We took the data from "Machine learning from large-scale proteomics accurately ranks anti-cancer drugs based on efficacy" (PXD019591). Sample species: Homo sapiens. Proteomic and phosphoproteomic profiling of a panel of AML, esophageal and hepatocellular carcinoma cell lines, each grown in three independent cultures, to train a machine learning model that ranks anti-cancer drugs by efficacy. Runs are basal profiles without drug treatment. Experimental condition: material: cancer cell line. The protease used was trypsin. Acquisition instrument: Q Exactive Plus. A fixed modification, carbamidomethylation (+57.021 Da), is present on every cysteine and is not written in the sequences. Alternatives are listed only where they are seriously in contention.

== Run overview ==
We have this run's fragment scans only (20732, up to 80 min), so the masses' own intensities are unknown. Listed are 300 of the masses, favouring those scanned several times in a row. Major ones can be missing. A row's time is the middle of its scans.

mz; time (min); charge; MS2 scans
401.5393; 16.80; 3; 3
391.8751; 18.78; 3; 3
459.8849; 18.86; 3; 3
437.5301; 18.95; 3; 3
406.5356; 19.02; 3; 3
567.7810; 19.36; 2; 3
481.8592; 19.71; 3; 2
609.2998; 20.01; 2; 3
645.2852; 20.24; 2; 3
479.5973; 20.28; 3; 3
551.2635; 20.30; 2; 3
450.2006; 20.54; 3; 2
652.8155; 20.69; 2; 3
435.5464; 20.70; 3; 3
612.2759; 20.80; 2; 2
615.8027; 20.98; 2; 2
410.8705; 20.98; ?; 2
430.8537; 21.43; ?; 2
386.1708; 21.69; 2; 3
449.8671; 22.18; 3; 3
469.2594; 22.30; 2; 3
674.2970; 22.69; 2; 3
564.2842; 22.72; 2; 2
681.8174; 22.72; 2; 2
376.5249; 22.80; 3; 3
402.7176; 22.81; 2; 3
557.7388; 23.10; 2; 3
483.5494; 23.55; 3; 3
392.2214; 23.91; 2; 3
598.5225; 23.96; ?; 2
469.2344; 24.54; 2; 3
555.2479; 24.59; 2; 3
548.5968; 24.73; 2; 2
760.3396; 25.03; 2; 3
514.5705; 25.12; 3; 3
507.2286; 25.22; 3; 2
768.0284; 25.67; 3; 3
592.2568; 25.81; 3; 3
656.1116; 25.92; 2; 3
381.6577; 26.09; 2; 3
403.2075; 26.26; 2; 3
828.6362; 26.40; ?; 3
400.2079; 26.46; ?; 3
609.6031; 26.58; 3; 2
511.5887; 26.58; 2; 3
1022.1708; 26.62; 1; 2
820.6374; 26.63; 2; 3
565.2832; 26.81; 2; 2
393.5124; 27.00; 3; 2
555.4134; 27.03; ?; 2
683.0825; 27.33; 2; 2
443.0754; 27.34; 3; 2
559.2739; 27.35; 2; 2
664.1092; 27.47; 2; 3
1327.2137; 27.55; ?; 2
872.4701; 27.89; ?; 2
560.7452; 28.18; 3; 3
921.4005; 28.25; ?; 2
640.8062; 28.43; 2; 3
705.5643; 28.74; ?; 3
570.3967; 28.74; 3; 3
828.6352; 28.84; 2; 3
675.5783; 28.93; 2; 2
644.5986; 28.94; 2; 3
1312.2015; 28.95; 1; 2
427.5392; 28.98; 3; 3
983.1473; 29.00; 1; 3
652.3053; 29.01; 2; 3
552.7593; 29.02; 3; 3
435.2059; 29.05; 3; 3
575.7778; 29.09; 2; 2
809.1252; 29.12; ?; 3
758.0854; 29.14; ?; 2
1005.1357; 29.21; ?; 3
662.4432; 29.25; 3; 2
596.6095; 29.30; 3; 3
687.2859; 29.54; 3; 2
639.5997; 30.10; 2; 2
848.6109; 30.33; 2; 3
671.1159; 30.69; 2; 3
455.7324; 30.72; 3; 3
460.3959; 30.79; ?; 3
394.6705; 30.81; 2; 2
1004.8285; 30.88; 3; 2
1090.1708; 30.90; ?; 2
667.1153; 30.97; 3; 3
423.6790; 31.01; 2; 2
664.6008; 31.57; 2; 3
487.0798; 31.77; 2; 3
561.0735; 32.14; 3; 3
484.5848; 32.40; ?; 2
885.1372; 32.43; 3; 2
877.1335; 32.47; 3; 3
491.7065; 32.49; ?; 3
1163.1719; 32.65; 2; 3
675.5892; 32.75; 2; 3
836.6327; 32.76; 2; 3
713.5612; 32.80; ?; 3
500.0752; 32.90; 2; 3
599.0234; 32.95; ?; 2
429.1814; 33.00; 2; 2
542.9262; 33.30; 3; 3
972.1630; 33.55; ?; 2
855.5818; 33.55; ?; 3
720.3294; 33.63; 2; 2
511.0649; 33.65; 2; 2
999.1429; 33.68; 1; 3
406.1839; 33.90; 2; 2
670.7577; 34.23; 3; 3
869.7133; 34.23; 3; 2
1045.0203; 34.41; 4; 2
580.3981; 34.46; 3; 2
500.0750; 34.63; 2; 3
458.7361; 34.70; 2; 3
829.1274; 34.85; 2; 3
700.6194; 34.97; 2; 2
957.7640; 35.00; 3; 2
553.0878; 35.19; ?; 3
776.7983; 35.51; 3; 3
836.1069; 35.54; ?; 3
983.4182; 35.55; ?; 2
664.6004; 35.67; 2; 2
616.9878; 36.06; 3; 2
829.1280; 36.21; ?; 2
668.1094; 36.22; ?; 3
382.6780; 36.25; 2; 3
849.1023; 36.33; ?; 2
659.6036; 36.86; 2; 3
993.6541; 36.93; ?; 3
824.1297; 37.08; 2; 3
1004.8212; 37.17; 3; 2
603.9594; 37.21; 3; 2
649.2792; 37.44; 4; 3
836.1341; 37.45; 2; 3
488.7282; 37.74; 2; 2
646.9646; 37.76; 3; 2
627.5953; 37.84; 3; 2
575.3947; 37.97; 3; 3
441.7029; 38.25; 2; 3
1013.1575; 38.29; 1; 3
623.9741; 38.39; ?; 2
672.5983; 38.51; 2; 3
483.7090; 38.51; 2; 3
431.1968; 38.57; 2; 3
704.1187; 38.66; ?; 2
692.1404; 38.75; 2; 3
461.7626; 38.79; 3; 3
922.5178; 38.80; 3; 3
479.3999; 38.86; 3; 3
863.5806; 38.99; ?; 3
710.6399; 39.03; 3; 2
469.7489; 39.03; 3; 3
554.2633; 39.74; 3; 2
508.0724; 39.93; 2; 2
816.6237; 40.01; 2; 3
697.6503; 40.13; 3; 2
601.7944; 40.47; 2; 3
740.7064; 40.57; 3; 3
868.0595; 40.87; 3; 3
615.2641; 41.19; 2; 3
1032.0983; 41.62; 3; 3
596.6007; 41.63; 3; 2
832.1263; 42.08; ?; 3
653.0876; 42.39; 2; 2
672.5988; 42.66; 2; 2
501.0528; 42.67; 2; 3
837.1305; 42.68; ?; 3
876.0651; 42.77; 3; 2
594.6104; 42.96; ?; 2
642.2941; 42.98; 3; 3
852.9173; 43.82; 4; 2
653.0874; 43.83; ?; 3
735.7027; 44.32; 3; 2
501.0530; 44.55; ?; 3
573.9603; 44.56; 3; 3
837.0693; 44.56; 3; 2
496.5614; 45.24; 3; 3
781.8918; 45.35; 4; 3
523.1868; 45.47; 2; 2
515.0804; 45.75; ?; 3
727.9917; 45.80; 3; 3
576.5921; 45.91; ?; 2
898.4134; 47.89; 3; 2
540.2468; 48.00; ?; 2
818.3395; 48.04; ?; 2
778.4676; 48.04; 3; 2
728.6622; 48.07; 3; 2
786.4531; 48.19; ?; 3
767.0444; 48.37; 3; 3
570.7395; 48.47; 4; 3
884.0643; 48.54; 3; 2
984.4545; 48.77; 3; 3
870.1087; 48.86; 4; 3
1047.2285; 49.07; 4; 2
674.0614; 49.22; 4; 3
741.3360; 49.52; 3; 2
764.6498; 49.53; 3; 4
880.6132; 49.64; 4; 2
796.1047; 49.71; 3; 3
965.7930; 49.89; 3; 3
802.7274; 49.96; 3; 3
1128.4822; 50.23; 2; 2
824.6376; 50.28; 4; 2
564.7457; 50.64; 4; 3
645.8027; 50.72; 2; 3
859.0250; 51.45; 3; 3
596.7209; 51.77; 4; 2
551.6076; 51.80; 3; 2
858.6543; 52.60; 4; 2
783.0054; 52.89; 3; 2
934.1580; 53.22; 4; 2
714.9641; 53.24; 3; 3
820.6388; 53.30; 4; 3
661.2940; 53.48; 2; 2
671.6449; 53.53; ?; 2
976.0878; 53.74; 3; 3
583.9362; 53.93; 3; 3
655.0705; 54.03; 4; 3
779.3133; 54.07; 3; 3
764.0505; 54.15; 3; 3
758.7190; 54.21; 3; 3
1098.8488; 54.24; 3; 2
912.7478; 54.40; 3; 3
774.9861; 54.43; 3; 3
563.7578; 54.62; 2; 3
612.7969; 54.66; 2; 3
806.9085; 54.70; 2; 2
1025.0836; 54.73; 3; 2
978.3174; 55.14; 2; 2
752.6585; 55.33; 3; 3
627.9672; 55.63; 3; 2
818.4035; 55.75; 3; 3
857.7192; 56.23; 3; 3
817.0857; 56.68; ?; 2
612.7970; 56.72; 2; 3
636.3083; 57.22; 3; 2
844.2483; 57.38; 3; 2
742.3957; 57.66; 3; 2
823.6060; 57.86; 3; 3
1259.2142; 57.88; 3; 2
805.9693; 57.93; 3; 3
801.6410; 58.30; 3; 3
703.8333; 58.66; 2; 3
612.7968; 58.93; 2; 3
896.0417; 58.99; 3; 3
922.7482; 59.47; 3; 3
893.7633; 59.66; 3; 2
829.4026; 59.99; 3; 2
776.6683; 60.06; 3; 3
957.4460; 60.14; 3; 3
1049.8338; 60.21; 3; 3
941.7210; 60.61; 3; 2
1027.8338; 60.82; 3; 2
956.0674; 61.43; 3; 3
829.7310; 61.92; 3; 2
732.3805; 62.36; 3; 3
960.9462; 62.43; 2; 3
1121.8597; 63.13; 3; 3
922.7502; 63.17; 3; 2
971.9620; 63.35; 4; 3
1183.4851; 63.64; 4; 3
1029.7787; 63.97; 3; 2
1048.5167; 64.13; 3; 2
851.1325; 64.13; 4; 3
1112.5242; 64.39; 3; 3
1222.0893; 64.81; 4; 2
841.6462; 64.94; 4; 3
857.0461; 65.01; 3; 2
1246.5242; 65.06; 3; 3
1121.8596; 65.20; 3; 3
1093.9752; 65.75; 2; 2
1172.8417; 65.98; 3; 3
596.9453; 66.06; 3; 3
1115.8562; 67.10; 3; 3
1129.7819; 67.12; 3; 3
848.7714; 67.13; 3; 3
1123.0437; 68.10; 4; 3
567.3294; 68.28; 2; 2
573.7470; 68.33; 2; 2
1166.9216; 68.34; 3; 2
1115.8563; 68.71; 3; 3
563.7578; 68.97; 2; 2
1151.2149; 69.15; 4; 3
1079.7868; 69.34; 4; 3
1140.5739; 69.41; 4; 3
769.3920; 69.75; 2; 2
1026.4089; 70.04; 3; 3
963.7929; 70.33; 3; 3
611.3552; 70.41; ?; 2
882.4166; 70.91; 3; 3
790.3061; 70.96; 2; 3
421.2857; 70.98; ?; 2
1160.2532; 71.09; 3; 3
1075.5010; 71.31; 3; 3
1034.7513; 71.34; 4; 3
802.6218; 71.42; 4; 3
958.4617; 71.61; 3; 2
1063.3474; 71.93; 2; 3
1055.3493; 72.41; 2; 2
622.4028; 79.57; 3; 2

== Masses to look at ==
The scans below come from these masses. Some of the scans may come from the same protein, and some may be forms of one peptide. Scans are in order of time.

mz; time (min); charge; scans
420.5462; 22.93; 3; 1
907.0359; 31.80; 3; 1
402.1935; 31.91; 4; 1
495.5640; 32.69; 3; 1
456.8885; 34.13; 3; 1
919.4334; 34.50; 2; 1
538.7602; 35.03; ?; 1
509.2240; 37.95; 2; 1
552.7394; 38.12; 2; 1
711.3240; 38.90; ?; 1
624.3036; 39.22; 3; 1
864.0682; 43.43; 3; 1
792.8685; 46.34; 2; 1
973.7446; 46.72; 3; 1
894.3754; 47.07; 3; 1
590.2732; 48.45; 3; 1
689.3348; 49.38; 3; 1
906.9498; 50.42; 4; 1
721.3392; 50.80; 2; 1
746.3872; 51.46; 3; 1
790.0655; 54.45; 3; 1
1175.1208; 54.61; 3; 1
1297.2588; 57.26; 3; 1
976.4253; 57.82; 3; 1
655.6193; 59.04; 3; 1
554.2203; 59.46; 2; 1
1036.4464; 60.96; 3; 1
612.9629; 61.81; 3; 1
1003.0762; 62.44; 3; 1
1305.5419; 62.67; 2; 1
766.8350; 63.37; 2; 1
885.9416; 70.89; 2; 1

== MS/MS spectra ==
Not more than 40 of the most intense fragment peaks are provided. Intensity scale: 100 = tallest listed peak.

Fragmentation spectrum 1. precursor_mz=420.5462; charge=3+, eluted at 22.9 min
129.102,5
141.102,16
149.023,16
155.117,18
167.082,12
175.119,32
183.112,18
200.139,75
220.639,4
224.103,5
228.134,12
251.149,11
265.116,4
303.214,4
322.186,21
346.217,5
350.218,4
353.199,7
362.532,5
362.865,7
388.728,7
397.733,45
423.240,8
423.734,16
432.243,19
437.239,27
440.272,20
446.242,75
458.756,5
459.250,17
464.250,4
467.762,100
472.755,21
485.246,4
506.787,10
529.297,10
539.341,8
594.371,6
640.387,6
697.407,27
Annotated peaks:
y1	175.119
a2	200.139
y3++	220.639
b2	228.134
y2	303.214
y7-H2O++	388.728
y7++	397.733
y3-NH3	423.240
y8-H3PO4++	432.243
y3	440.272
y9-H3PO4++	467.762
y4	539.341
y5	640.387
y6	697.407
Best match: NIAS[+79.9663]PGTVHKR (high)
From: SNF-related serine/threonine-protein kinase (SNRK, Q9NRH2)

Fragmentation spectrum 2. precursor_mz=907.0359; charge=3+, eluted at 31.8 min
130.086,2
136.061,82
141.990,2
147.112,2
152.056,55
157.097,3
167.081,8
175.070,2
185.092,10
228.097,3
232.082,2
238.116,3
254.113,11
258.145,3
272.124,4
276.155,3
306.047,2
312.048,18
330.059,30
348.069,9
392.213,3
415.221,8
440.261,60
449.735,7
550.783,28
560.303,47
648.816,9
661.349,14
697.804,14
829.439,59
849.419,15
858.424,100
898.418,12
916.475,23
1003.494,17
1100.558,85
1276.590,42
Annotated peaks:
y1-NH3	130.086
y1	147.112
b2	175.070
PSS-H2O internal	254.113
PSS internal	272.124
y4	392.213
y9++	415.221
y10-H2O++	449.735
y12++	550.783
y6	560.303
y7	661.349
y9	829.439
y10	916.475
y11	1003.494
y12	1100.558
Best match: SSSS[+79.9663]ASQSNHSCTSMPSSPATPASGTK (very low) / SSSSAS[+79.9663]QSNHSCTSMPSSPATPASGTK (very low) / SSS[+79.9663]SASQSNHSCTSMPSSPATPASGTK (very low) / SSSSASQSNHSCTS[+79.9663]MPSSPATPASGTK (very low)
The peaks do not settle the modification site.
From: Microtubule-actin cross-linking factor 1, isoforms 1/2/3/4/5 (MACF1, Q9UPN3), if the peptide is right

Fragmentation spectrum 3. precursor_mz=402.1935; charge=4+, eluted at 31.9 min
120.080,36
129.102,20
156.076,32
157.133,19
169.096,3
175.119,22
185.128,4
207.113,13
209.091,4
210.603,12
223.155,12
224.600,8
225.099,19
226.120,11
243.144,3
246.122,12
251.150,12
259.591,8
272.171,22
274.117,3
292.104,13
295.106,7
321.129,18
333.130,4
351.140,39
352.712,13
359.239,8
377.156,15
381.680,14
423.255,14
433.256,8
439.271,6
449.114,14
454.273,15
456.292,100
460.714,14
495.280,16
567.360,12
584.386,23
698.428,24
Annotated peaks:
F immonium	120.080
AI-CO internal	157.133
PA internal	169.096
y1	175.119
AI internal	185.128
b5-H3PO4++	224.600
b2	225.099
GPA internal	226.120
NK internal	243.144
b4-H3PO4	351.140
y3	359.239
y7++	423.255
y4-NH3	439.271
b4	449.114
y4	456.292
y9++	495.280
y5-NH3	567.360
y5	584.386
y6	698.428
Best match: SHS[+79.9663]GPAGSFNKPAIR (fairly high) / S[+79.9663]HSGPAGSFNKPAIR (very low)
The peaks do not settle the modification site.
From: ERBB receptor feedback inhibitor 1 (ERRFI1, Q9UJM3)

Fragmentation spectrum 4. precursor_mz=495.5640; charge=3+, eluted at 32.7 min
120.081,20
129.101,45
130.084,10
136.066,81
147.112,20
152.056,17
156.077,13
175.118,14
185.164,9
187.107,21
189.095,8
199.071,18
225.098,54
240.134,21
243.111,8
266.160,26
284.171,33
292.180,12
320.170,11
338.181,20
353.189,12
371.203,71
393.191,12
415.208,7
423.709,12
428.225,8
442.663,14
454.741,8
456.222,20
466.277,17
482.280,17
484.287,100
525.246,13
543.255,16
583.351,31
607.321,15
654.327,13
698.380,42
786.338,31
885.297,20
Annotated peaks:
b2-H2O++	120.081
y1-H2O	129.101
y1-NH3	130.084
y1	147.112
SH internal	225.098
b2-NH3	240.134
y2-H2O	266.160
y2	284.171
y5++	292.180
ISH-H2O internal	320.170
ISH internal	338.181
y3-H2O	353.189
y3	371.203
b7-H2O++	442.663
y4-H2O	466.277
y4	484.287
y5	583.351
y6	698.380
b7-NH3	885.297
Best match: QKS[+79.9663]FSEDVISHK (medium) / QKSFS[+79.9663]EDVISHK (very low)
The peaks do not settle the modification site.
From: Dystonin (DST, Q03001)

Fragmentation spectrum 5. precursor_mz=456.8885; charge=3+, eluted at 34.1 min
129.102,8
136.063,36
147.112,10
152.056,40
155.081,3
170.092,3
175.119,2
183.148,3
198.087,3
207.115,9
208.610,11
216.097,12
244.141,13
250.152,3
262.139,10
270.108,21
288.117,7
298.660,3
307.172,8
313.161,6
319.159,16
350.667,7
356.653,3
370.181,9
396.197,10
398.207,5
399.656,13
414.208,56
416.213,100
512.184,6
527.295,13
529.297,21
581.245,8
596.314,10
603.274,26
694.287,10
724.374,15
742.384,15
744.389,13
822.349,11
Annotated peaks:
y1-H2O	129.102
y1	147.112
PG internal	155.081
SQ-H2O internal	198.087
y4++	208.610
SQ internal	216.097
b2	244.141
y2	262.139
PGD internal	270.108
b3-H3PO4	313.161
y3	319.159
b6++	356.653
y4-H2O	398.207
b4-H3PO4	414.208
y4	416.213
b4	512.184
b5-H3PO4	527.295
y5	529.297
b6-H2O	694.287
b7-H3PO4	742.384
y7	744.389
b7-H2O	822.349
Best match: RSS[+79.9663]TLSQLPGDK (low) / RSST[+79.9663]LSQLPGDK (very low) / RS[+79.9663]STLSQLPGDK (very low)
The peaks do not settle the modification site.
From: C-Jun-amino-terminal kinase-interacting protein 4 (SPAG9, O60271)

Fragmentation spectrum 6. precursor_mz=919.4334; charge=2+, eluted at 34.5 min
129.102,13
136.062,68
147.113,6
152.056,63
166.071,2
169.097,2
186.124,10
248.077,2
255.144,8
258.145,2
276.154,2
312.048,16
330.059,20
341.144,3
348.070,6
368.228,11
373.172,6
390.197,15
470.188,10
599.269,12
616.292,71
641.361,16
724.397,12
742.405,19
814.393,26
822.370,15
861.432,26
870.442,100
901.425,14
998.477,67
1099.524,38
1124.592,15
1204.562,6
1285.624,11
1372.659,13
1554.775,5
Annotated peaks:
y1-H2O	129.102
y1	147.113
b2-NH3	169.097
b2	186.124
b3-H3PO4	255.144
y2-H2O	258.145
y2	276.154
PEN internal	341.144
b4-H3PO4	368.228
y3-NH3	373.172
y3	390.197
PENE internal	470.188
y5-NH3	599.269
y5	616.292
b7-H3PO4	641.361
b8-H3PO4	742.405
y7	814.393
b8-H2O	822.370
p-H3PO4++	870.442
y8	901.425
y9	998.477
y10	1099.524
b12-H3PO4	1124.592
b12-H2O	1204.562
y12	1285.624
y13	1372.659
y15-H3PO4	1554.775
Best match: KGS[+79.9663]LSSVTPSPTPENEK (fairly high)
From: Amyloid beta precursor protein binding family B member 2 (APBB2, Q92870)

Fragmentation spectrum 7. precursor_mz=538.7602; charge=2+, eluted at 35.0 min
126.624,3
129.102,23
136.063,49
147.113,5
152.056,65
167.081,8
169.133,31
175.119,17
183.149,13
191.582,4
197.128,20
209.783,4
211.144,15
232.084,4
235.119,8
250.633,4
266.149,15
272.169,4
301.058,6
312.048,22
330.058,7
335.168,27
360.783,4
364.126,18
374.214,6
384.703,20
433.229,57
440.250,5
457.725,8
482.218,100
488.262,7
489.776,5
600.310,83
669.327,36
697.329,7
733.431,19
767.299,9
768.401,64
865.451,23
Annotated peaks:
PV-CO internal	169.133
y1	175.119
a2	183.149
PV internal	197.128
b2	211.144
y6-H3PO4++	335.168
PVS[+79.9663] internal	364.126
y3	374.214
y7-H3PO4++	384.703
y8-H3PO4++	433.229
y8++	482.218
p-H3PO4++	489.776
y5	600.310
y6-H3PO4	669.327
y7-H3PO4	768.401
y8-H3PO4	865.451
Best match: IPVS[+79.9663]PEQAR (high)
From: Actin-related protein 8 (ACTR8, Q9H981)

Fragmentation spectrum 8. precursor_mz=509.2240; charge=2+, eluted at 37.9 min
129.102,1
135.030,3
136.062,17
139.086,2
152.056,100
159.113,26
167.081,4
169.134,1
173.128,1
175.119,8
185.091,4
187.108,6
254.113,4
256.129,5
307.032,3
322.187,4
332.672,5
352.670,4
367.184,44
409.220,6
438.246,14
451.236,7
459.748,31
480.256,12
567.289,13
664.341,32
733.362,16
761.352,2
Annotated peaks:
a2	159.113
PS-H2O internal	167.081
y1	175.119
PS internal	185.091
b2	187.108
b3-H3PO4	256.129
y2	322.187
y6++	332.672
y7-H3PO4++	367.184
y3	409.220
y4	480.256
y5	567.289
y6	664.341
y7-H3PO4	733.362
Best match: SVS[+79.9663]PSASFR (high)
From: Transducin-like enhancer protein 4 (TLE4, Q04727)

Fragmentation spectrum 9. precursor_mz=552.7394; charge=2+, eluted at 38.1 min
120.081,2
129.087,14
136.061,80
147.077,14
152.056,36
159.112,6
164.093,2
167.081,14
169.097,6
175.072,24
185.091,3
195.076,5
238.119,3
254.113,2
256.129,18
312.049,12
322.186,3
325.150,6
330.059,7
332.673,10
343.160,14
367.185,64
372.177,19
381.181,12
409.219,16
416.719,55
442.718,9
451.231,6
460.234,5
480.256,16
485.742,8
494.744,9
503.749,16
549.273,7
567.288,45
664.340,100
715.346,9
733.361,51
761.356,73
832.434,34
Relative to scan 8, the neutral mass is about 87.03 Da heavier. Shared peaks include scan 8's y2, y3, y4, y5, y6 and y6++.
Annotated peaks:
F immonium	120.081
a2	147.077
PS-H2O internal	167.081
b2	175.072
PS internal	185.091
b3-H2O	256.129
y2	322.186
y6++	332.673
b4-H3PO4	343.160
y7-H3PO4++	367.185
y3	409.219
y8-H3PO4++	416.719
y9-H3PO4++	460.234
y4	480.256
p-H3PO4++	503.749
y5-H2O	549.273
y5	567.288
y6	664.340
y7-H3PO4	733.361
y8-H3PO4	832.434
Best match: SSVS[+79.9663]PSASFR (high)
From: Transducin-like enhancer protein 4 (TLE4, Q04727)

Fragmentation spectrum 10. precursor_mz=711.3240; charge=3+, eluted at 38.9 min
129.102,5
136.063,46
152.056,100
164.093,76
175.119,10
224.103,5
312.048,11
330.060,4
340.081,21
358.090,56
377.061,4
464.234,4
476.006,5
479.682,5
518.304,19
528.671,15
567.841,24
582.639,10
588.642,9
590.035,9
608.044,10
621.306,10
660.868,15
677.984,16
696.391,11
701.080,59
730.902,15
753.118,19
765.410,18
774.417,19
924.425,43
Annotated peaks:
y1	175.119
y9++	518.304
y10++	567.841
y12++	660.868
y13++	696.391
y14-H3PO4++	730.902
y15-H3PO4++	774.417
Best match: AT[+79.9663]SFSS[+79.9663]AGEVPKPRPPSTR (low) / ATS[+79.9663]FSS[+79.9663]AGEVPKPRPPSTR (very low)
The peaks do not settle the modification site.
From: Zinc finger protein 185 (ZNF185, O15231)

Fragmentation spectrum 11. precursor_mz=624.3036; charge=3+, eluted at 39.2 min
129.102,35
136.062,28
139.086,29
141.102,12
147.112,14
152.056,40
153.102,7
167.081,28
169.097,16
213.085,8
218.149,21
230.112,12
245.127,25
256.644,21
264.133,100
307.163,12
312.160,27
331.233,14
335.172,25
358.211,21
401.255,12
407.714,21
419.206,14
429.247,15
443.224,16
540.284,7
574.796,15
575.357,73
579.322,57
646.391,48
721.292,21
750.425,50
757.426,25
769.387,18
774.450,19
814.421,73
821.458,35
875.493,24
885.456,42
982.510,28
Annotated peaks:
y1-H2O	129.102
y1	147.112
y2	218.149
y3	331.233
PFI internal	358.211
y8-H2O++	429.247
b5-H3PO4	443.224
y5	575.357
y6	646.391
b7-H2O	721.292
y7-NH3	757.426
b8-H3PO4	769.387
y7	774.450
y8	875.493
Best match: KSTGS[+79.9663]PTQETQAPFIAK (medium) / KS[+79.9663]TGSPTQETQAPFIAK (very low) / KST[+79.9663]GSPTQETQAPFIAK (very low)
The peaks do not settle the modification site.
From: a variant or close relative of Zinc finger protein 185 (ZNF185, O15231)

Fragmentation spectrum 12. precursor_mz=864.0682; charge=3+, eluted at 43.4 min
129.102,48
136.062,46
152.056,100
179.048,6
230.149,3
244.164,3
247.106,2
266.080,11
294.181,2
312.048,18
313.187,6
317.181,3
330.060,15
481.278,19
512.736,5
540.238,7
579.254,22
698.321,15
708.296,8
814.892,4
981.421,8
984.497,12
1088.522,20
Annotated peaks:
y1-H2O	129.102
y2	244.164
y3-H3PO4	313.187
b3	317.181
y5-H3PO4	481.278
b10++	512.736
y5	579.254
b13++	698.321
y9	981.421
y10-H3PO4	984.497
y21-H3PO4++	1088.522
Best match: STKPPSSHSDIEELTDSSLPAS[+79.9663]PK (fairly high)
From: Neuron navigator 3 (NAV3, Q8IVL0)

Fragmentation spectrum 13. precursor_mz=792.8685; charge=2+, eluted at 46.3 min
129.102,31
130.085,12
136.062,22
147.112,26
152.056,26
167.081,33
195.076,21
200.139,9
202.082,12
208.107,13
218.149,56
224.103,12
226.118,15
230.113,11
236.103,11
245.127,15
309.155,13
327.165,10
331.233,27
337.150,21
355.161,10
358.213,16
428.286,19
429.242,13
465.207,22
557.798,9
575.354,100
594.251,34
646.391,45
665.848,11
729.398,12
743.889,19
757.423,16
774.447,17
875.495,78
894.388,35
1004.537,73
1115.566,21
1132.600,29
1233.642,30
Annotated peaks:
y1-H2O	129.102
y1-NH3	130.085
y1	147.112
y2-H2O	200.139
y2	218.149
TQ internal	230.113
PF internal	245.127
PTQ-H2O internal	309.155
PTQ internal	327.165
y3	331.233
b4-H3PO4	355.161
PFI internal	358.213
y8-H2O++	429.242
y10-H2O++	557.798
y5	575.354
y6	646.391
y12++	665.848
y7-NH3	757.423
y7	774.447
y8	875.495
y9	1004.537
y10-NH3	1115.566
y10	1132.600
y11	1233.642
Best match: SS[+79.9663]PTQETQAPFIAK (fairly high) / S[+79.9663]SPTQETQAPFIAK (very low)
The peaks do not settle the modification site.
From: a variant or close relative of Zinc finger protein 185 (ZNF185, O15231)

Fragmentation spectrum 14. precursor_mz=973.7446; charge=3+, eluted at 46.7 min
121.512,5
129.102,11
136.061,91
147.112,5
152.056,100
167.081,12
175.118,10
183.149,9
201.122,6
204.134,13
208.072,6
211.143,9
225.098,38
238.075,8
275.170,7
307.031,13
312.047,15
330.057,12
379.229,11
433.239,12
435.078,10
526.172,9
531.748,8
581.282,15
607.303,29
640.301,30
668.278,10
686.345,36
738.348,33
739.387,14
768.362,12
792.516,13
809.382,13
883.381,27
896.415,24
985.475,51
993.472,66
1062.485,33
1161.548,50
Annotated peaks:
y1-H2O	129.102
y1	147.112
PL-CO internal	183.149
y2	204.134
PL internal	211.143
b2	225.098
y3	275.170
y5	433.239
y12-H3PO4++	531.748
y13-H3PO4++	581.282
y7	607.303
b7	640.301
y15-H3PO4++	686.345
y8	738.348
b8	768.362
y9	809.382
b9	883.381
y10	896.415
y11	993.472
y12-H3PO4	1062.485
y13-H3PO4	1161.548
Best match: SHSTGGLQDTGNQS[+79.9663]PLVS[+79.9663]PSAMSSSAAGK (fairly high) / SHSTGGLQDT[+79.9663]GNQSPLVS[+79.9663]PSAMSSSAAGK (very low)
The peaks do not settle the modification site.
From: Neuron navigator 3 (NAV3, Q8IVL0)

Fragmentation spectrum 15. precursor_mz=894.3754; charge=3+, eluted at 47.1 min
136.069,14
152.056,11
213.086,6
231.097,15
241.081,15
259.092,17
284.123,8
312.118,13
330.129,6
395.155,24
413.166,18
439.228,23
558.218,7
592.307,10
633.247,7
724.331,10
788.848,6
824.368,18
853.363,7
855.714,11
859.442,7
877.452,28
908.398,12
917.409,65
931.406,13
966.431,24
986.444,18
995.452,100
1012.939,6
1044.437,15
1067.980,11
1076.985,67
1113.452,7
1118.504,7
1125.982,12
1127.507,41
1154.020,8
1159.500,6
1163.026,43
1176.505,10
Annotated peaks:
a2	231.097
b2-H2O	241.081
b2	259.092
b3-H2O	312.118
b3	330.129
b4-H2O	413.166
y8++	439.228
y6	592.307
b6-H2O	633.247
y13-H3PO4++	724.331
y14-H3PO4++	788.848
y15-H3PO4++	824.368
y8-H2O	859.442
y8	877.452
y16-H3PO4++	917.409
y18-H3PO4++	995.452
y18++	1044.437
y19-H3PO4++	1076.985
y19++	1125.982
y20-H3PO4++	1127.507
y21-H3PO4++	1163.026
y20++	1176.505
Best match: EEATYGVWAERDS[+79.9663]DDERPSFGGK (fairly high)
From: Tuftelin-interacting protein 11 (TFIP11, Q9UBB9)

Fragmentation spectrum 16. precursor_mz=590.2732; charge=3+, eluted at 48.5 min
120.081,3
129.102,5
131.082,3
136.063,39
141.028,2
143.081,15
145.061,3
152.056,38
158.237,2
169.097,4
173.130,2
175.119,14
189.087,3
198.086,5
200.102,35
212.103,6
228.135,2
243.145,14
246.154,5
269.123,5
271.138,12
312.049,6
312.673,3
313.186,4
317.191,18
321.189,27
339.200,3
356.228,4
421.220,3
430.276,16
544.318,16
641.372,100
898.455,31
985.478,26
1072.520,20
Annotated peaks:
b2	143.081
GS internal	145.061
y1	175.119
b3	200.102
PN internal	212.103
NL internal	228.135
a4	243.145
y2	246.154
b4	271.138
y6-NH3++	312.673
AGAL internal	313.186
y3	317.191
y6++	321.189
y8-H3PO4++	421.220
y4	430.276
y5	544.318
y6	641.372
y9-H3PO4	898.455
y10-H3PO4	985.478
y11-H3PO4	1072.520
Best match: AAGALGSASSGS[+79.9663]MPNLAAR (fairly high)
From: FERM domain-containing protein 4A (FRMD4A, Q9P2Q2)

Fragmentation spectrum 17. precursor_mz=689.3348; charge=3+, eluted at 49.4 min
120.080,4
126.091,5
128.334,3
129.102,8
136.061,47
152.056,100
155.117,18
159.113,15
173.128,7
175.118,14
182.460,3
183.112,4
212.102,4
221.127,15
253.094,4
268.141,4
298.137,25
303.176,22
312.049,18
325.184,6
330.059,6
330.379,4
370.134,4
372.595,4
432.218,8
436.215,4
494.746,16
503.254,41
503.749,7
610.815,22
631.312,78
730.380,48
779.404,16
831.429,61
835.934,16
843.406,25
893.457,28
Annotated peaks:
y1	175.118
b2-H3PO4	183.112
a2	253.094
b3-H3PO4	298.137
y2	303.176
y3	432.218
y4	503.254
y5	631.312
y6	730.380
y14++	779.404
y7	831.429
y15++	835.934
y16++	893.457
Best match: S[+79.9663]LDLDRGPSTLTVQAEQR (high)
From: Transmembrane protein 200A (TMEM200A, Q86VY9)

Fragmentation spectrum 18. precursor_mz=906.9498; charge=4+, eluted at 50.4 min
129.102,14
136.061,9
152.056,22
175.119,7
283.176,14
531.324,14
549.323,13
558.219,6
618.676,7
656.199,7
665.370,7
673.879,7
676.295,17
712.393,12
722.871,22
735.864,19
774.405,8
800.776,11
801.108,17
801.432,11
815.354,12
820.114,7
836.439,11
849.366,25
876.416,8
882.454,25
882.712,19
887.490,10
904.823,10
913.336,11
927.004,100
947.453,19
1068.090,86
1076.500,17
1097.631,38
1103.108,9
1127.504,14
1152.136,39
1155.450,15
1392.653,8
Annotated peaks:
y1	175.119
PGK internal	283.176
y5	531.324
y10++	549.323
b5-H3PO4	558.219
b5	656.199
y20+++	712.393
y7	774.405
y23+++	800.776
y23+++ iso1	801.108
b7-H3PO4	815.354
p-H3PO4++++	882.454
p-H3PO4++++ iso1	882.712
y8	887.490
y27+++	904.823
b7	913.336
y17++	927.004
y20++	1068.090
y10	1097.631
b11-H3PO4	1127.504
y22++	1152.136
b14-H3PO4	1392.653
Best match: [-17.0265]-QES[+79.9663]FTKEPASGPPAPGKPPHISSHPLLQDLAATR (low) / [-17.0265]-QESFT[+79.9663]KEPASGPPAPGKPPHISSHPLLQDLAATR (very low)
The peaks do not settle the modification site.
From: Centrosomal protein of 170 kDa protein B (CEP170B, Q9Y4F5)

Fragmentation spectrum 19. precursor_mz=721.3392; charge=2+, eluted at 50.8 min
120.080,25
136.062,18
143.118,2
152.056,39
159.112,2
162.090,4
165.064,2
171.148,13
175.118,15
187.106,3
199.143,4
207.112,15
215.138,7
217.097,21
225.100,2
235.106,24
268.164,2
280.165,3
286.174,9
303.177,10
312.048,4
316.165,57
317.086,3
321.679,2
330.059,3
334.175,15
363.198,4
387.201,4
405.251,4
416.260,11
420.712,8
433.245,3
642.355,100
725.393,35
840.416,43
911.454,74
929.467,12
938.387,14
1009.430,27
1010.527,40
Annotated peaks:
F immonium	120.080
SV-CO internal	159.112
VV-CO internal	171.148
y1	175.118
SV internal	187.106
VV internal	199.143
a2	207.112
b2-H2O	217.097
b2	235.106
SVV-H2O internal	268.164
SVV internal	286.174
y2	303.177
b3-H2O	316.165
b3	334.175
y6-H3PO4++	363.198
a4	405.251
y3	416.260
y7-H3PO4++	420.712
b4	433.245
y5	642.355
y6-H3PO4	725.393
y7-H3PO4	840.416
y8-H3PO4	911.454
y7	938.387
y8	1009.430
y9-H3PO4	1010.527
Best match: FSVVADT[+79.9663]PELQR (high)
From: LIM and SH3 domain protein 1 (LASP1, Q14847)

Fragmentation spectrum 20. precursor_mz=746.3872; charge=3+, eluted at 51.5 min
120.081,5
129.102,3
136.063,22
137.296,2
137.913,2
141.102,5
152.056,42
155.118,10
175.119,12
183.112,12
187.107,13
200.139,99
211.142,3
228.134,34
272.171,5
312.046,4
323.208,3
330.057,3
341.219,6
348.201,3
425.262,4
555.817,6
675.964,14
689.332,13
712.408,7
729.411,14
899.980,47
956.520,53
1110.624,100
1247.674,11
Annotated peaks:
y1	175.119
a2	200.139
PL internal	211.142
b2	228.134
b3-H2O	323.208
b3	341.219
PLH internal	348.201
y3	425.262
y10++	555.817
y6	712.408
y13++	729.411
y17-H3PO4++	899.980
y18-H3PO4++	956.520
y10	1110.624
y11	1247.674
Best match: NILGSQS[+79.9663]PLHPSTLSTVIHR (medium) / NILGS[+79.9663]QSPLHPSTLSTVIHR (very low)
The peaks do not settle the modification site.
From: Growth factor receptor-bound protein 10 (GRB10, Q13322)

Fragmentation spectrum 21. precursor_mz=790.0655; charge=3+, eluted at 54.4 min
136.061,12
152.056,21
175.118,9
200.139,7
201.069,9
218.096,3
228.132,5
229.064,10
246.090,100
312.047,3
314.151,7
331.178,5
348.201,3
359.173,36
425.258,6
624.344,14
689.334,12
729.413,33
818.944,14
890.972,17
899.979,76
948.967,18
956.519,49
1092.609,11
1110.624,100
Annotated peaks:
y1	175.118
NI-CO internal	200.139
a2	218.096
NI internal	228.132
b2-NH3	229.064
b2	246.090
a3	331.178
PLH internal	348.201
b3	359.173
y3	425.258
y11++	624.344
y13++	729.413
y17-H3PO4++	899.979
y17++	948.967
y18-H3PO4++	956.519
y10-H2O	1092.609
y10	1110.624
Best match: MNILGSQS[+79.9663]PLHPSTLSTVIHR (medium) / MNILGS[+79.9663]QSPLHPSTLSTVIHR (very low)
The peaks do not settle the modification site.
From: Growth factor receptor-bound protein 10 (GRB10, Q13322)

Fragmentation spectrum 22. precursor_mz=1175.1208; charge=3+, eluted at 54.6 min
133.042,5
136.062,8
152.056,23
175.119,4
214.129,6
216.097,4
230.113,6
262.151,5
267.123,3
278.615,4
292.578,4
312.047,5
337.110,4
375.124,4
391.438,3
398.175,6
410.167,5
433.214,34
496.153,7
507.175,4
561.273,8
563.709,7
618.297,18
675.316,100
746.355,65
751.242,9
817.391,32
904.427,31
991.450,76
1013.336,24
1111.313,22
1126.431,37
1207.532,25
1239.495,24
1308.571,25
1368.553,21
Annotated peaks:
C(cam) immonium	133.042
y1	175.119
b2	214.129
QS internal	216.097
TQ internal	230.113
y2	262.151
b4-H3PO4	398.175
y4	433.214
b4	496.153
b9-H3PO4++	507.175
y5	561.273
b10-H3PO4++	563.709
y6	618.297
y7	675.316
y8	746.355
b7-H3PO4	751.242
y9	817.391
y10	904.427
y11	991.450
b9-H3PO4	1013.336
b9	1111.313
b10-H3PO4	1126.431
y13	1207.532
b11-H3PO4	1239.495
y14	1308.571
b12-H3PO4	1368.553
Best match: RGS[+79.9663]DAS[+79.9663]DFDLLETQSACSDTSESSAAGGQGNSR (high)
From: Microtubule-actin cross-linking factor 1, isoforms 1/2/3/4/5 (MACF1, Q9UPN3)

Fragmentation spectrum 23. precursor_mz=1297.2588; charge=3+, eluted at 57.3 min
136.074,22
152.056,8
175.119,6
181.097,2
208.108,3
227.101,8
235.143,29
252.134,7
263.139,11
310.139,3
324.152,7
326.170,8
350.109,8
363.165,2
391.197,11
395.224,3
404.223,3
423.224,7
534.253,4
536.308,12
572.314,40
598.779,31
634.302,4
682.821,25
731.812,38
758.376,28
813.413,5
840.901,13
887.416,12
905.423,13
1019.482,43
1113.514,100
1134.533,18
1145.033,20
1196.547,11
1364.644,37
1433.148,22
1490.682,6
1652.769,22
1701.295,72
Annotated peaks:
Y immonium	136.074
y1	175.119
PE internal	227.101
a2	235.143
b2	263.139
PPE internal	324.152
PEV internal	326.170
PAT[+79.9663] internal	350.109
QFS internal	363.165
b3	391.197
y3	404.223
PPEV internal	423.224
PPEVI internal	536.308
y5	572.314
y11-H3PO4++	598.779
y12-H3PO4++	634.302
y13-H3PO4++	682.821
y13++	731.812
y7	758.376
b7	813.413
y8	887.416
y10	1113.514
y11-H3PO4	1196.547
y13-H3PO4	1364.644
y30-H3PO4++	1652.769
y31-H3PO4++	1701.295
Best match: YVQPPEVIGPMRPEQFSDEVEPAT[+79.9663]PEEGEPATQR (fairly high)
From: G antigen 5 (GAGE5, Q13069) (or a close relative)

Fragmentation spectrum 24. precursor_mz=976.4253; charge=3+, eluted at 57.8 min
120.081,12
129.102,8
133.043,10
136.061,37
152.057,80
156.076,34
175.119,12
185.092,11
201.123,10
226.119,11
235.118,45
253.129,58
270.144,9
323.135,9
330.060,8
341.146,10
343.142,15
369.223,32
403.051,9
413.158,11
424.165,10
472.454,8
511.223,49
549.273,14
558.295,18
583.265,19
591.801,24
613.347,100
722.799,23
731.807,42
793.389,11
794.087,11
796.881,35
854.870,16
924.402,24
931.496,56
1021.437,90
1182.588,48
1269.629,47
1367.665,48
Annotated peaks:
F immonium	120.081
C(cam) immonium	133.043
y1	156.076
b2	201.123
AGP internal	226.119
y2-H2O	235.118
y2	253.129
b3-H2O	343.142
y3	413.158
y9++	511.223
y5	583.265
y13-H2O++	722.799
y13++	731.807
y9	1021.437
b13-H3PO4	1367.665
Best match: LSCLFAGPHSTLT[+79.9663]PPCSPPEDGLCPH (very low) / LSCLFAGPHS[+79.9663]TLTPPCSPPEDGLCPH (very low) / LSCLFAGPHST[+79.9663]LTPPCSPPEDGLCPH (very low) / LSCLFAGPHSTLTPPCS[+79.9663]PPEDGLCPH (very low)
The peaks do not settle the modification site.
From: Sorting nexin-8 (SNX8, Q9Y5X2)

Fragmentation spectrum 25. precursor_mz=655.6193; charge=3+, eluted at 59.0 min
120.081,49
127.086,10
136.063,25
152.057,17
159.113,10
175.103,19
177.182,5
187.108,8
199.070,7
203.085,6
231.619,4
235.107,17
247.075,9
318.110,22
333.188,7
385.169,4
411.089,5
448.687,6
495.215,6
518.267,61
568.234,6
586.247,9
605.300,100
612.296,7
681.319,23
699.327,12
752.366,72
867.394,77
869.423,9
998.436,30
Annotated peaks:
F immonium	120.081
a2	159.113
b2	187.108
AM internal	203.085
FS internal	235.107
MD internal	247.075
AMD internal	318.110
y3	333.188
b4-H3PO4	385.169
S[+79.9663]EN internal	411.089
y5	518.267
b6-H3PO4	586.247
y6	605.300
b7-H3PO4	699.327
y7	752.366
y8	867.394
y9	998.436
Best match: SVS[+79.9663]ENSLVAMDFSGQTGR (low) / SVSENS[+79.9663]LVAMDFSGQTGR (low) / S[+79.9663]VSENSLVAMDFSGQTGR (very low)
The peaks do not settle the modification site.
From: Growth factor receptor-bound protein 10 (GRB10, Q13322)

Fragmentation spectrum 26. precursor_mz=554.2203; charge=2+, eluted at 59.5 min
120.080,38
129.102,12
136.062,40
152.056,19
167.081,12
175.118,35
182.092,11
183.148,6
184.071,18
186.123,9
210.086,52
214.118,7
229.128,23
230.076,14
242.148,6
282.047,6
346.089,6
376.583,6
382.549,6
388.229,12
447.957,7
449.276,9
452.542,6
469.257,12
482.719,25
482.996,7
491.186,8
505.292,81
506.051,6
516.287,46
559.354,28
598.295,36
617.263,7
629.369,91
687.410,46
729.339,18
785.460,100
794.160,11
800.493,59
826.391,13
Annotated peaks:
F immonium	120.080
y1	175.118
b2-H3PO4	184.071
b2	282.047
y3	469.257
y4	598.295
y5	729.339
y6	826.391
Best match: NS[+79.9663]PMEFFR (high)
From: Ribosomal protein S6 kinase delta-1 (RPS6KC1, Q96S38)

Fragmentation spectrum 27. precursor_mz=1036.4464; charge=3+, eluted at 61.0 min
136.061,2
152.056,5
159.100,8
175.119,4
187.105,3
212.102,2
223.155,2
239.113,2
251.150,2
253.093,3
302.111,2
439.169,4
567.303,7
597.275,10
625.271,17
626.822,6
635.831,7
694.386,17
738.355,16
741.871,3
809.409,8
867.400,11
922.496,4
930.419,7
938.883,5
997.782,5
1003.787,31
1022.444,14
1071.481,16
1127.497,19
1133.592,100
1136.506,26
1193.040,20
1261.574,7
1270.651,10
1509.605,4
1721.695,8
Annotated peaks:
y1	175.119
b2	187.105
PN internal	212.102
HI-CO internal	223.155
TH internal	239.113
HI internal	251.150
DH internal	253.093
WD internal	302.111
WDH internal	439.169
y10++	567.303
a5	597.275
b5	625.271
y11-H2O++	626.822
y11++	635.831
y6	694.386
b6	738.355
y13-H2O++	741.871
y7	809.409
b7	867.400
y8	922.496
y16++	930.419
b16-H3PO4++	938.883
p-H3PO4+++	1003.787
y18-H3PO4++	1022.444
y10	1133.592
y20-H3PO4++	1136.506
y21-H3PO4++	1193.040
y22-H3PO4++	1261.574
y11	1270.651
b13-H3PO4	1509.605
Best match: SVWDHIEVS[+79.9663]DDEDETHPNIDTASLFR (high)
From: Hsp90 co-chaperone Cdc37 (CDC37, Q16543)

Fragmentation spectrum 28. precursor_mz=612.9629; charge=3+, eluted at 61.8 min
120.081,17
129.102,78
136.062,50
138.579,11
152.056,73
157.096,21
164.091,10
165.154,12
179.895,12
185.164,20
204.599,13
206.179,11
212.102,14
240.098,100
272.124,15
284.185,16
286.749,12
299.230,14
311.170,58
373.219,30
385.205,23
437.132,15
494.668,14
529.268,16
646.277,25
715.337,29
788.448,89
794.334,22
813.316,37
Annotated peaks:
a2	129.102
b2	157.096
b3	272.124
y3	373.219
b4	385.205
y5-H3PO4	529.268
y7-H3PO4	715.337
y7	813.316
Best match: GVDLLLEGVQGESS[+79.9663]PTR (medium) / GVDLLLEGVQGES[+79.9663]SPTR (very low)
The peaks do not settle the modification site.
From: Ribosomal protein S6 kinase delta-1 (RPS6KC1, Q96S38)

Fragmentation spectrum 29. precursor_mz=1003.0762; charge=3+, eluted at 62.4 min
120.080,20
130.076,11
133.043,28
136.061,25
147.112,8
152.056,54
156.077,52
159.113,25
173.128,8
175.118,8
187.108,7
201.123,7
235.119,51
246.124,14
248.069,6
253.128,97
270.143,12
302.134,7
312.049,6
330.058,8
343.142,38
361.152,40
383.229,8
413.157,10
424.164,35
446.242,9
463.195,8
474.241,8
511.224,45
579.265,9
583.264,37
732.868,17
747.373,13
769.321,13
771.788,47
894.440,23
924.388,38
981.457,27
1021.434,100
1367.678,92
Annotated peaks:
F immonium	120.080
C(cam) immonium	133.043
y1	156.077
a2	173.128
b2	201.123
y2-H2O	235.119
SC internal	248.069
y2	253.128
b3-H2O	343.142
b3	361.152
y3	413.157
a4	446.242
b4	474.241
y9++	511.224
y5	583.264
b14-H3PO4++	732.868
y13++	771.788
y8	924.388
y9	1021.434
b13-H3PO4	1367.678
Best match: LSCLFAGPHS[+79.9663]TLTPPCS[+79.9663]PPEDGLCPH (very low) / LSCLFAGPHSTLT[+79.9663]PPCS[+79.9663]PPEDGLCPH (very low) / LSCLFAGPHST[+79.9663]LTPPCS[+79.9663]PPEDGLCPH (very low)
The peaks do not settle the modification site.
From: Sorting nexin-8 (SNX8, Q9Y5X2)

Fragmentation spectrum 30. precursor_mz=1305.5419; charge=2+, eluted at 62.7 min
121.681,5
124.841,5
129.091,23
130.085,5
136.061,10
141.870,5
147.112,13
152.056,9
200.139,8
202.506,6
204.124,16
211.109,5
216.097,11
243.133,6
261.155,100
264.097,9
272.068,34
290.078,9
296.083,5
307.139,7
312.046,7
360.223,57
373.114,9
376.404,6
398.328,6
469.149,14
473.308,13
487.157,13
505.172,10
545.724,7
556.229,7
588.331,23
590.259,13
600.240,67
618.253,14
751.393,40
Annotated peaks:
y1-NH3	130.085
y1	147.112
TN internal	216.097
LE internal	243.133
y3	261.155
b2-H2O	272.068
b2	290.078
y4	360.223
b3-H2O	373.114
y5	473.308
b4-H2O	487.157
b4	505.172
y6	588.331
a5	590.259
b5-H2O	600.240
b5	618.253
y7	751.393
Best match: ECTNILEGDESDS[+79.9663]LTDYDIVGGK (low) / ECTNILEGDESDSLT[+79.9663]DYDIVGGK (very low) / ECTNILEGDES[+79.9663]DSLTDYDIVGGK (very low)
The peaks do not settle the modification site.
From: Dystonin (DST, Q03001)

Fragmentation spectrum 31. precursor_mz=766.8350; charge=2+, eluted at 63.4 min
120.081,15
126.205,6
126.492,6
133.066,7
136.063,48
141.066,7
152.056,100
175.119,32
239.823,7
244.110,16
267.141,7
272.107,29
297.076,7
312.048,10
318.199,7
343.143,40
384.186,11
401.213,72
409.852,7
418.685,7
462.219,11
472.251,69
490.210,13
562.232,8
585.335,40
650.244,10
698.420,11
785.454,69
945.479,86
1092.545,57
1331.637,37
Annotated peaks:
F immonium	120.081
y1	175.119
b3-H3PO4	272.107
b4-H3PO4	343.143
y3-NH3	384.186
y3	401.213
y4	472.251
b5-H3PO4	490.210
y5	585.335
b6-H3PO4	650.244
y6	698.420
y7	785.454
y8	945.479
y9	1092.545
Best match: MS[+79.9663]AAFCSLLAPER (high)
From: Ras and Rab interactor 1 (RIN1, Q13671)

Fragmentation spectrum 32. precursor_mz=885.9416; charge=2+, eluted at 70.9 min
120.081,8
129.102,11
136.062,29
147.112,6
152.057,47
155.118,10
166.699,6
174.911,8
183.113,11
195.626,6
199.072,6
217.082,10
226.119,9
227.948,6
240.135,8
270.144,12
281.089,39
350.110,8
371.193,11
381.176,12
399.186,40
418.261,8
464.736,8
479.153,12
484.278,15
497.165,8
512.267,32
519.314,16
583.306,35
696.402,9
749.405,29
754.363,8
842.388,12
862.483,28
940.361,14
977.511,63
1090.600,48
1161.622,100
Annotated peaks:
y1-H2O	129.102
y1	147.112
b2-H3PO4	183.113
SE-H2O internal	199.072
SE internal	217.082
b3-H3PO4	270.144
b2	281.089
b3-H2O	350.110
b4-H3PO4	399.186
y4	418.261
b4-H2O	479.153
b4	497.165
b5-H3PO4	512.267
y5	519.314
b6-H3PO4	583.306
b7-H3PO4	696.402
y7	749.405
y8	862.483
y9	977.511
y10	1090.600
y11	1161.622
Best match: S[+79.9663]LSEIAIDLTETGTLK (fairly high)
From: FERM domain-containing protein 4A (FRMD4A, Q9P2Q2)

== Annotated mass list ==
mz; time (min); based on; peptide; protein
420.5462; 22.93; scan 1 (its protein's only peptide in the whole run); NIAS[+79.9663]PGTVHKR; SNRK (rests on one peptide)
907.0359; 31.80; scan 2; SSSS[+79.9663]ASQSNHSCTSMPSSPATPASGTK (only a guess); MACF1, if the peptide is right
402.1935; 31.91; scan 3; SHS[+79.9663]GPAGSFNKPAIR (site uncertain); ERRFI1
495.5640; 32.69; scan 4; QKS[+79.9663]FSEDVISHK (site uncertain); DST
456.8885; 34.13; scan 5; RSS[+79.9663]TLSQLPGDK (site uncertain); SPAG9
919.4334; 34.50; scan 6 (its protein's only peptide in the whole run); KGS[+79.9663]LSSVTPSPTPENEK; APBB2 (rests on one peptide)
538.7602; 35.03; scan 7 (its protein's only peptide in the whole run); IPVS[+79.9663]PEQAR; ACTR8 (rests on one peptide)
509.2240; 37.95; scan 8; SVS[+79.9663]PSASFR; TLE4
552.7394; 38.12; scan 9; SSVS[+79.9663]PSASFR; TLE4
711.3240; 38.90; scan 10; AT[+79.9663]SFSS[+79.9663]AGEVPKPRPPSTR (site uncertain); ZNF185
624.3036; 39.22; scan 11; KSTGS[+79.9663]PTQETQAPFIAK (site uncertain); a variant or close relative of ZNF185
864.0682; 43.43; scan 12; STKPPSSHSDIEELTDSSLPAS[+79.9663]PK; NAV3
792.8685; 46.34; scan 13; SS[+79.9663]PTQETQAPFIAK (site uncertain); a variant or close relative of ZNF185
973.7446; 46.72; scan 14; SHSTGGLQDTGNQS[+79.9663]PLVS[+79.9663]PSAMSSSAAGK (site uncertain); NAV3
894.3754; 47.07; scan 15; EEATYGVWAERDS[+79.9663]DDERPSFGGK; TFIP11
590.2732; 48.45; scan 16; AAGALGSASSGS[+79.9663]MPNLAAR; FRMD4A
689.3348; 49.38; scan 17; S[+79.9663]LDLDRGPSTLTVQAEQR; TMEM200A
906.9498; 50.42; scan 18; [-17.0265]-QES[+79.9663]FTKEPASGPPAPGKPPHISSHPLLQDLAATR (site uncertain); CEP170B
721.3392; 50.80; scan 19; FSVVADT[+79.9663]PELQR; LASP1
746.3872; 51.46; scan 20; NILGSQS[+79.9663]PLHPSTLSTVIHR (site uncertain); GRB10
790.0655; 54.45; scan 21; MNILGSQS[+79.9663]PLHPSTLSTVIHR (site uncertain); GRB10
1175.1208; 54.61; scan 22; RGS[+79.9663]DAS[+79.9663]DFDLLETQSACSDTSESSAAGGQGNSR; MACF1
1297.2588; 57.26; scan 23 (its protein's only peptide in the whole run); YVQPPEVIGPMRPEQFSDEVEPAT[+79.9663]PEEGEPATQR; GAGE5 (or a close relative) (rests on one peptide)
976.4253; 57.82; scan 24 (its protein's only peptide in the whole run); LSCLFAGPHSTLT[+79.9663]PPCSPPEDGLCPH (site uncertain); SNX8 (rests on one peptide)
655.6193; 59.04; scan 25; SVS[+79.9663]ENSLVAMDFSGQTGR (site uncertain); GRB10
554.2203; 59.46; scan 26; NS[+79.9663]PMEFFR; RPS6KC1
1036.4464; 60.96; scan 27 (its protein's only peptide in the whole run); SVWDHIEVS[+79.9663]DDEDETHPNIDTASLFR; CDC37 (rests on one peptide)
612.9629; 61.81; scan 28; GVDLLLEGVQGESS[+79.9663]PTR (site uncertain); RPS6KC1
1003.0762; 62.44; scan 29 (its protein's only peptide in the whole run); LSCLFAGPHS[+79.9663]TLTPPCS[+79.9663]PPEDGLCPH (site uncertain); SNX8 (rests on one peptide)
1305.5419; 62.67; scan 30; ECTNILEGDESDS[+79.9663]LTDYDIVGGK (site uncertain); DST
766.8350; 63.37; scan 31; MS[+79.9663]AAFCSLLAPER; RIN1
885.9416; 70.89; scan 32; S[+79.9663]LSEIAIDLTETGTLK; FRMD4A

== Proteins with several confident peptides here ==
- Scans 4 and 30: 2 peptides of Dystonin (DST, Q03001). These scans cover residues 2517-2539 and 3966-3977 of its 7570 residues.
- Scans 8 and 9: 2 peptides of Transducin-like enhancer protein 4 (TLE4, Q04727). These scans cover residues 205-214 of its 773 residues.
- Scans 10, 11 and 13: 3 peptides of Zinc finger protein 185 (ZNF185, O15231) or of its close relatives.
- Scans 12 and 14: 2 peptides of Neuron navigator 3 (NAV3, Q8IVL0). These scans cover residues 1446-1474 and 1722-1745 of its 2385 residues.
- Scans 16 and 32: 2 peptides of FERM domain-containing protein 4A (FRMD4A, Q9P2Q2). These scans cover residues 333-348 and 789-807 of its 1039 residues.
- Scans 20, 21 and 25: 3 peptides of Growth factor receptor-bound protein 10 (GRB10, Q13322). These scans cover residues 426-443 and 469-489 of its 594 residues.
- Scans 26 and 28: 2 peptides of Ribosomal protein S6 kinase delta-1 (RPS6KC1, Q96S38). These scans cover residues 269-285 and 595-602 of its 1066 residues.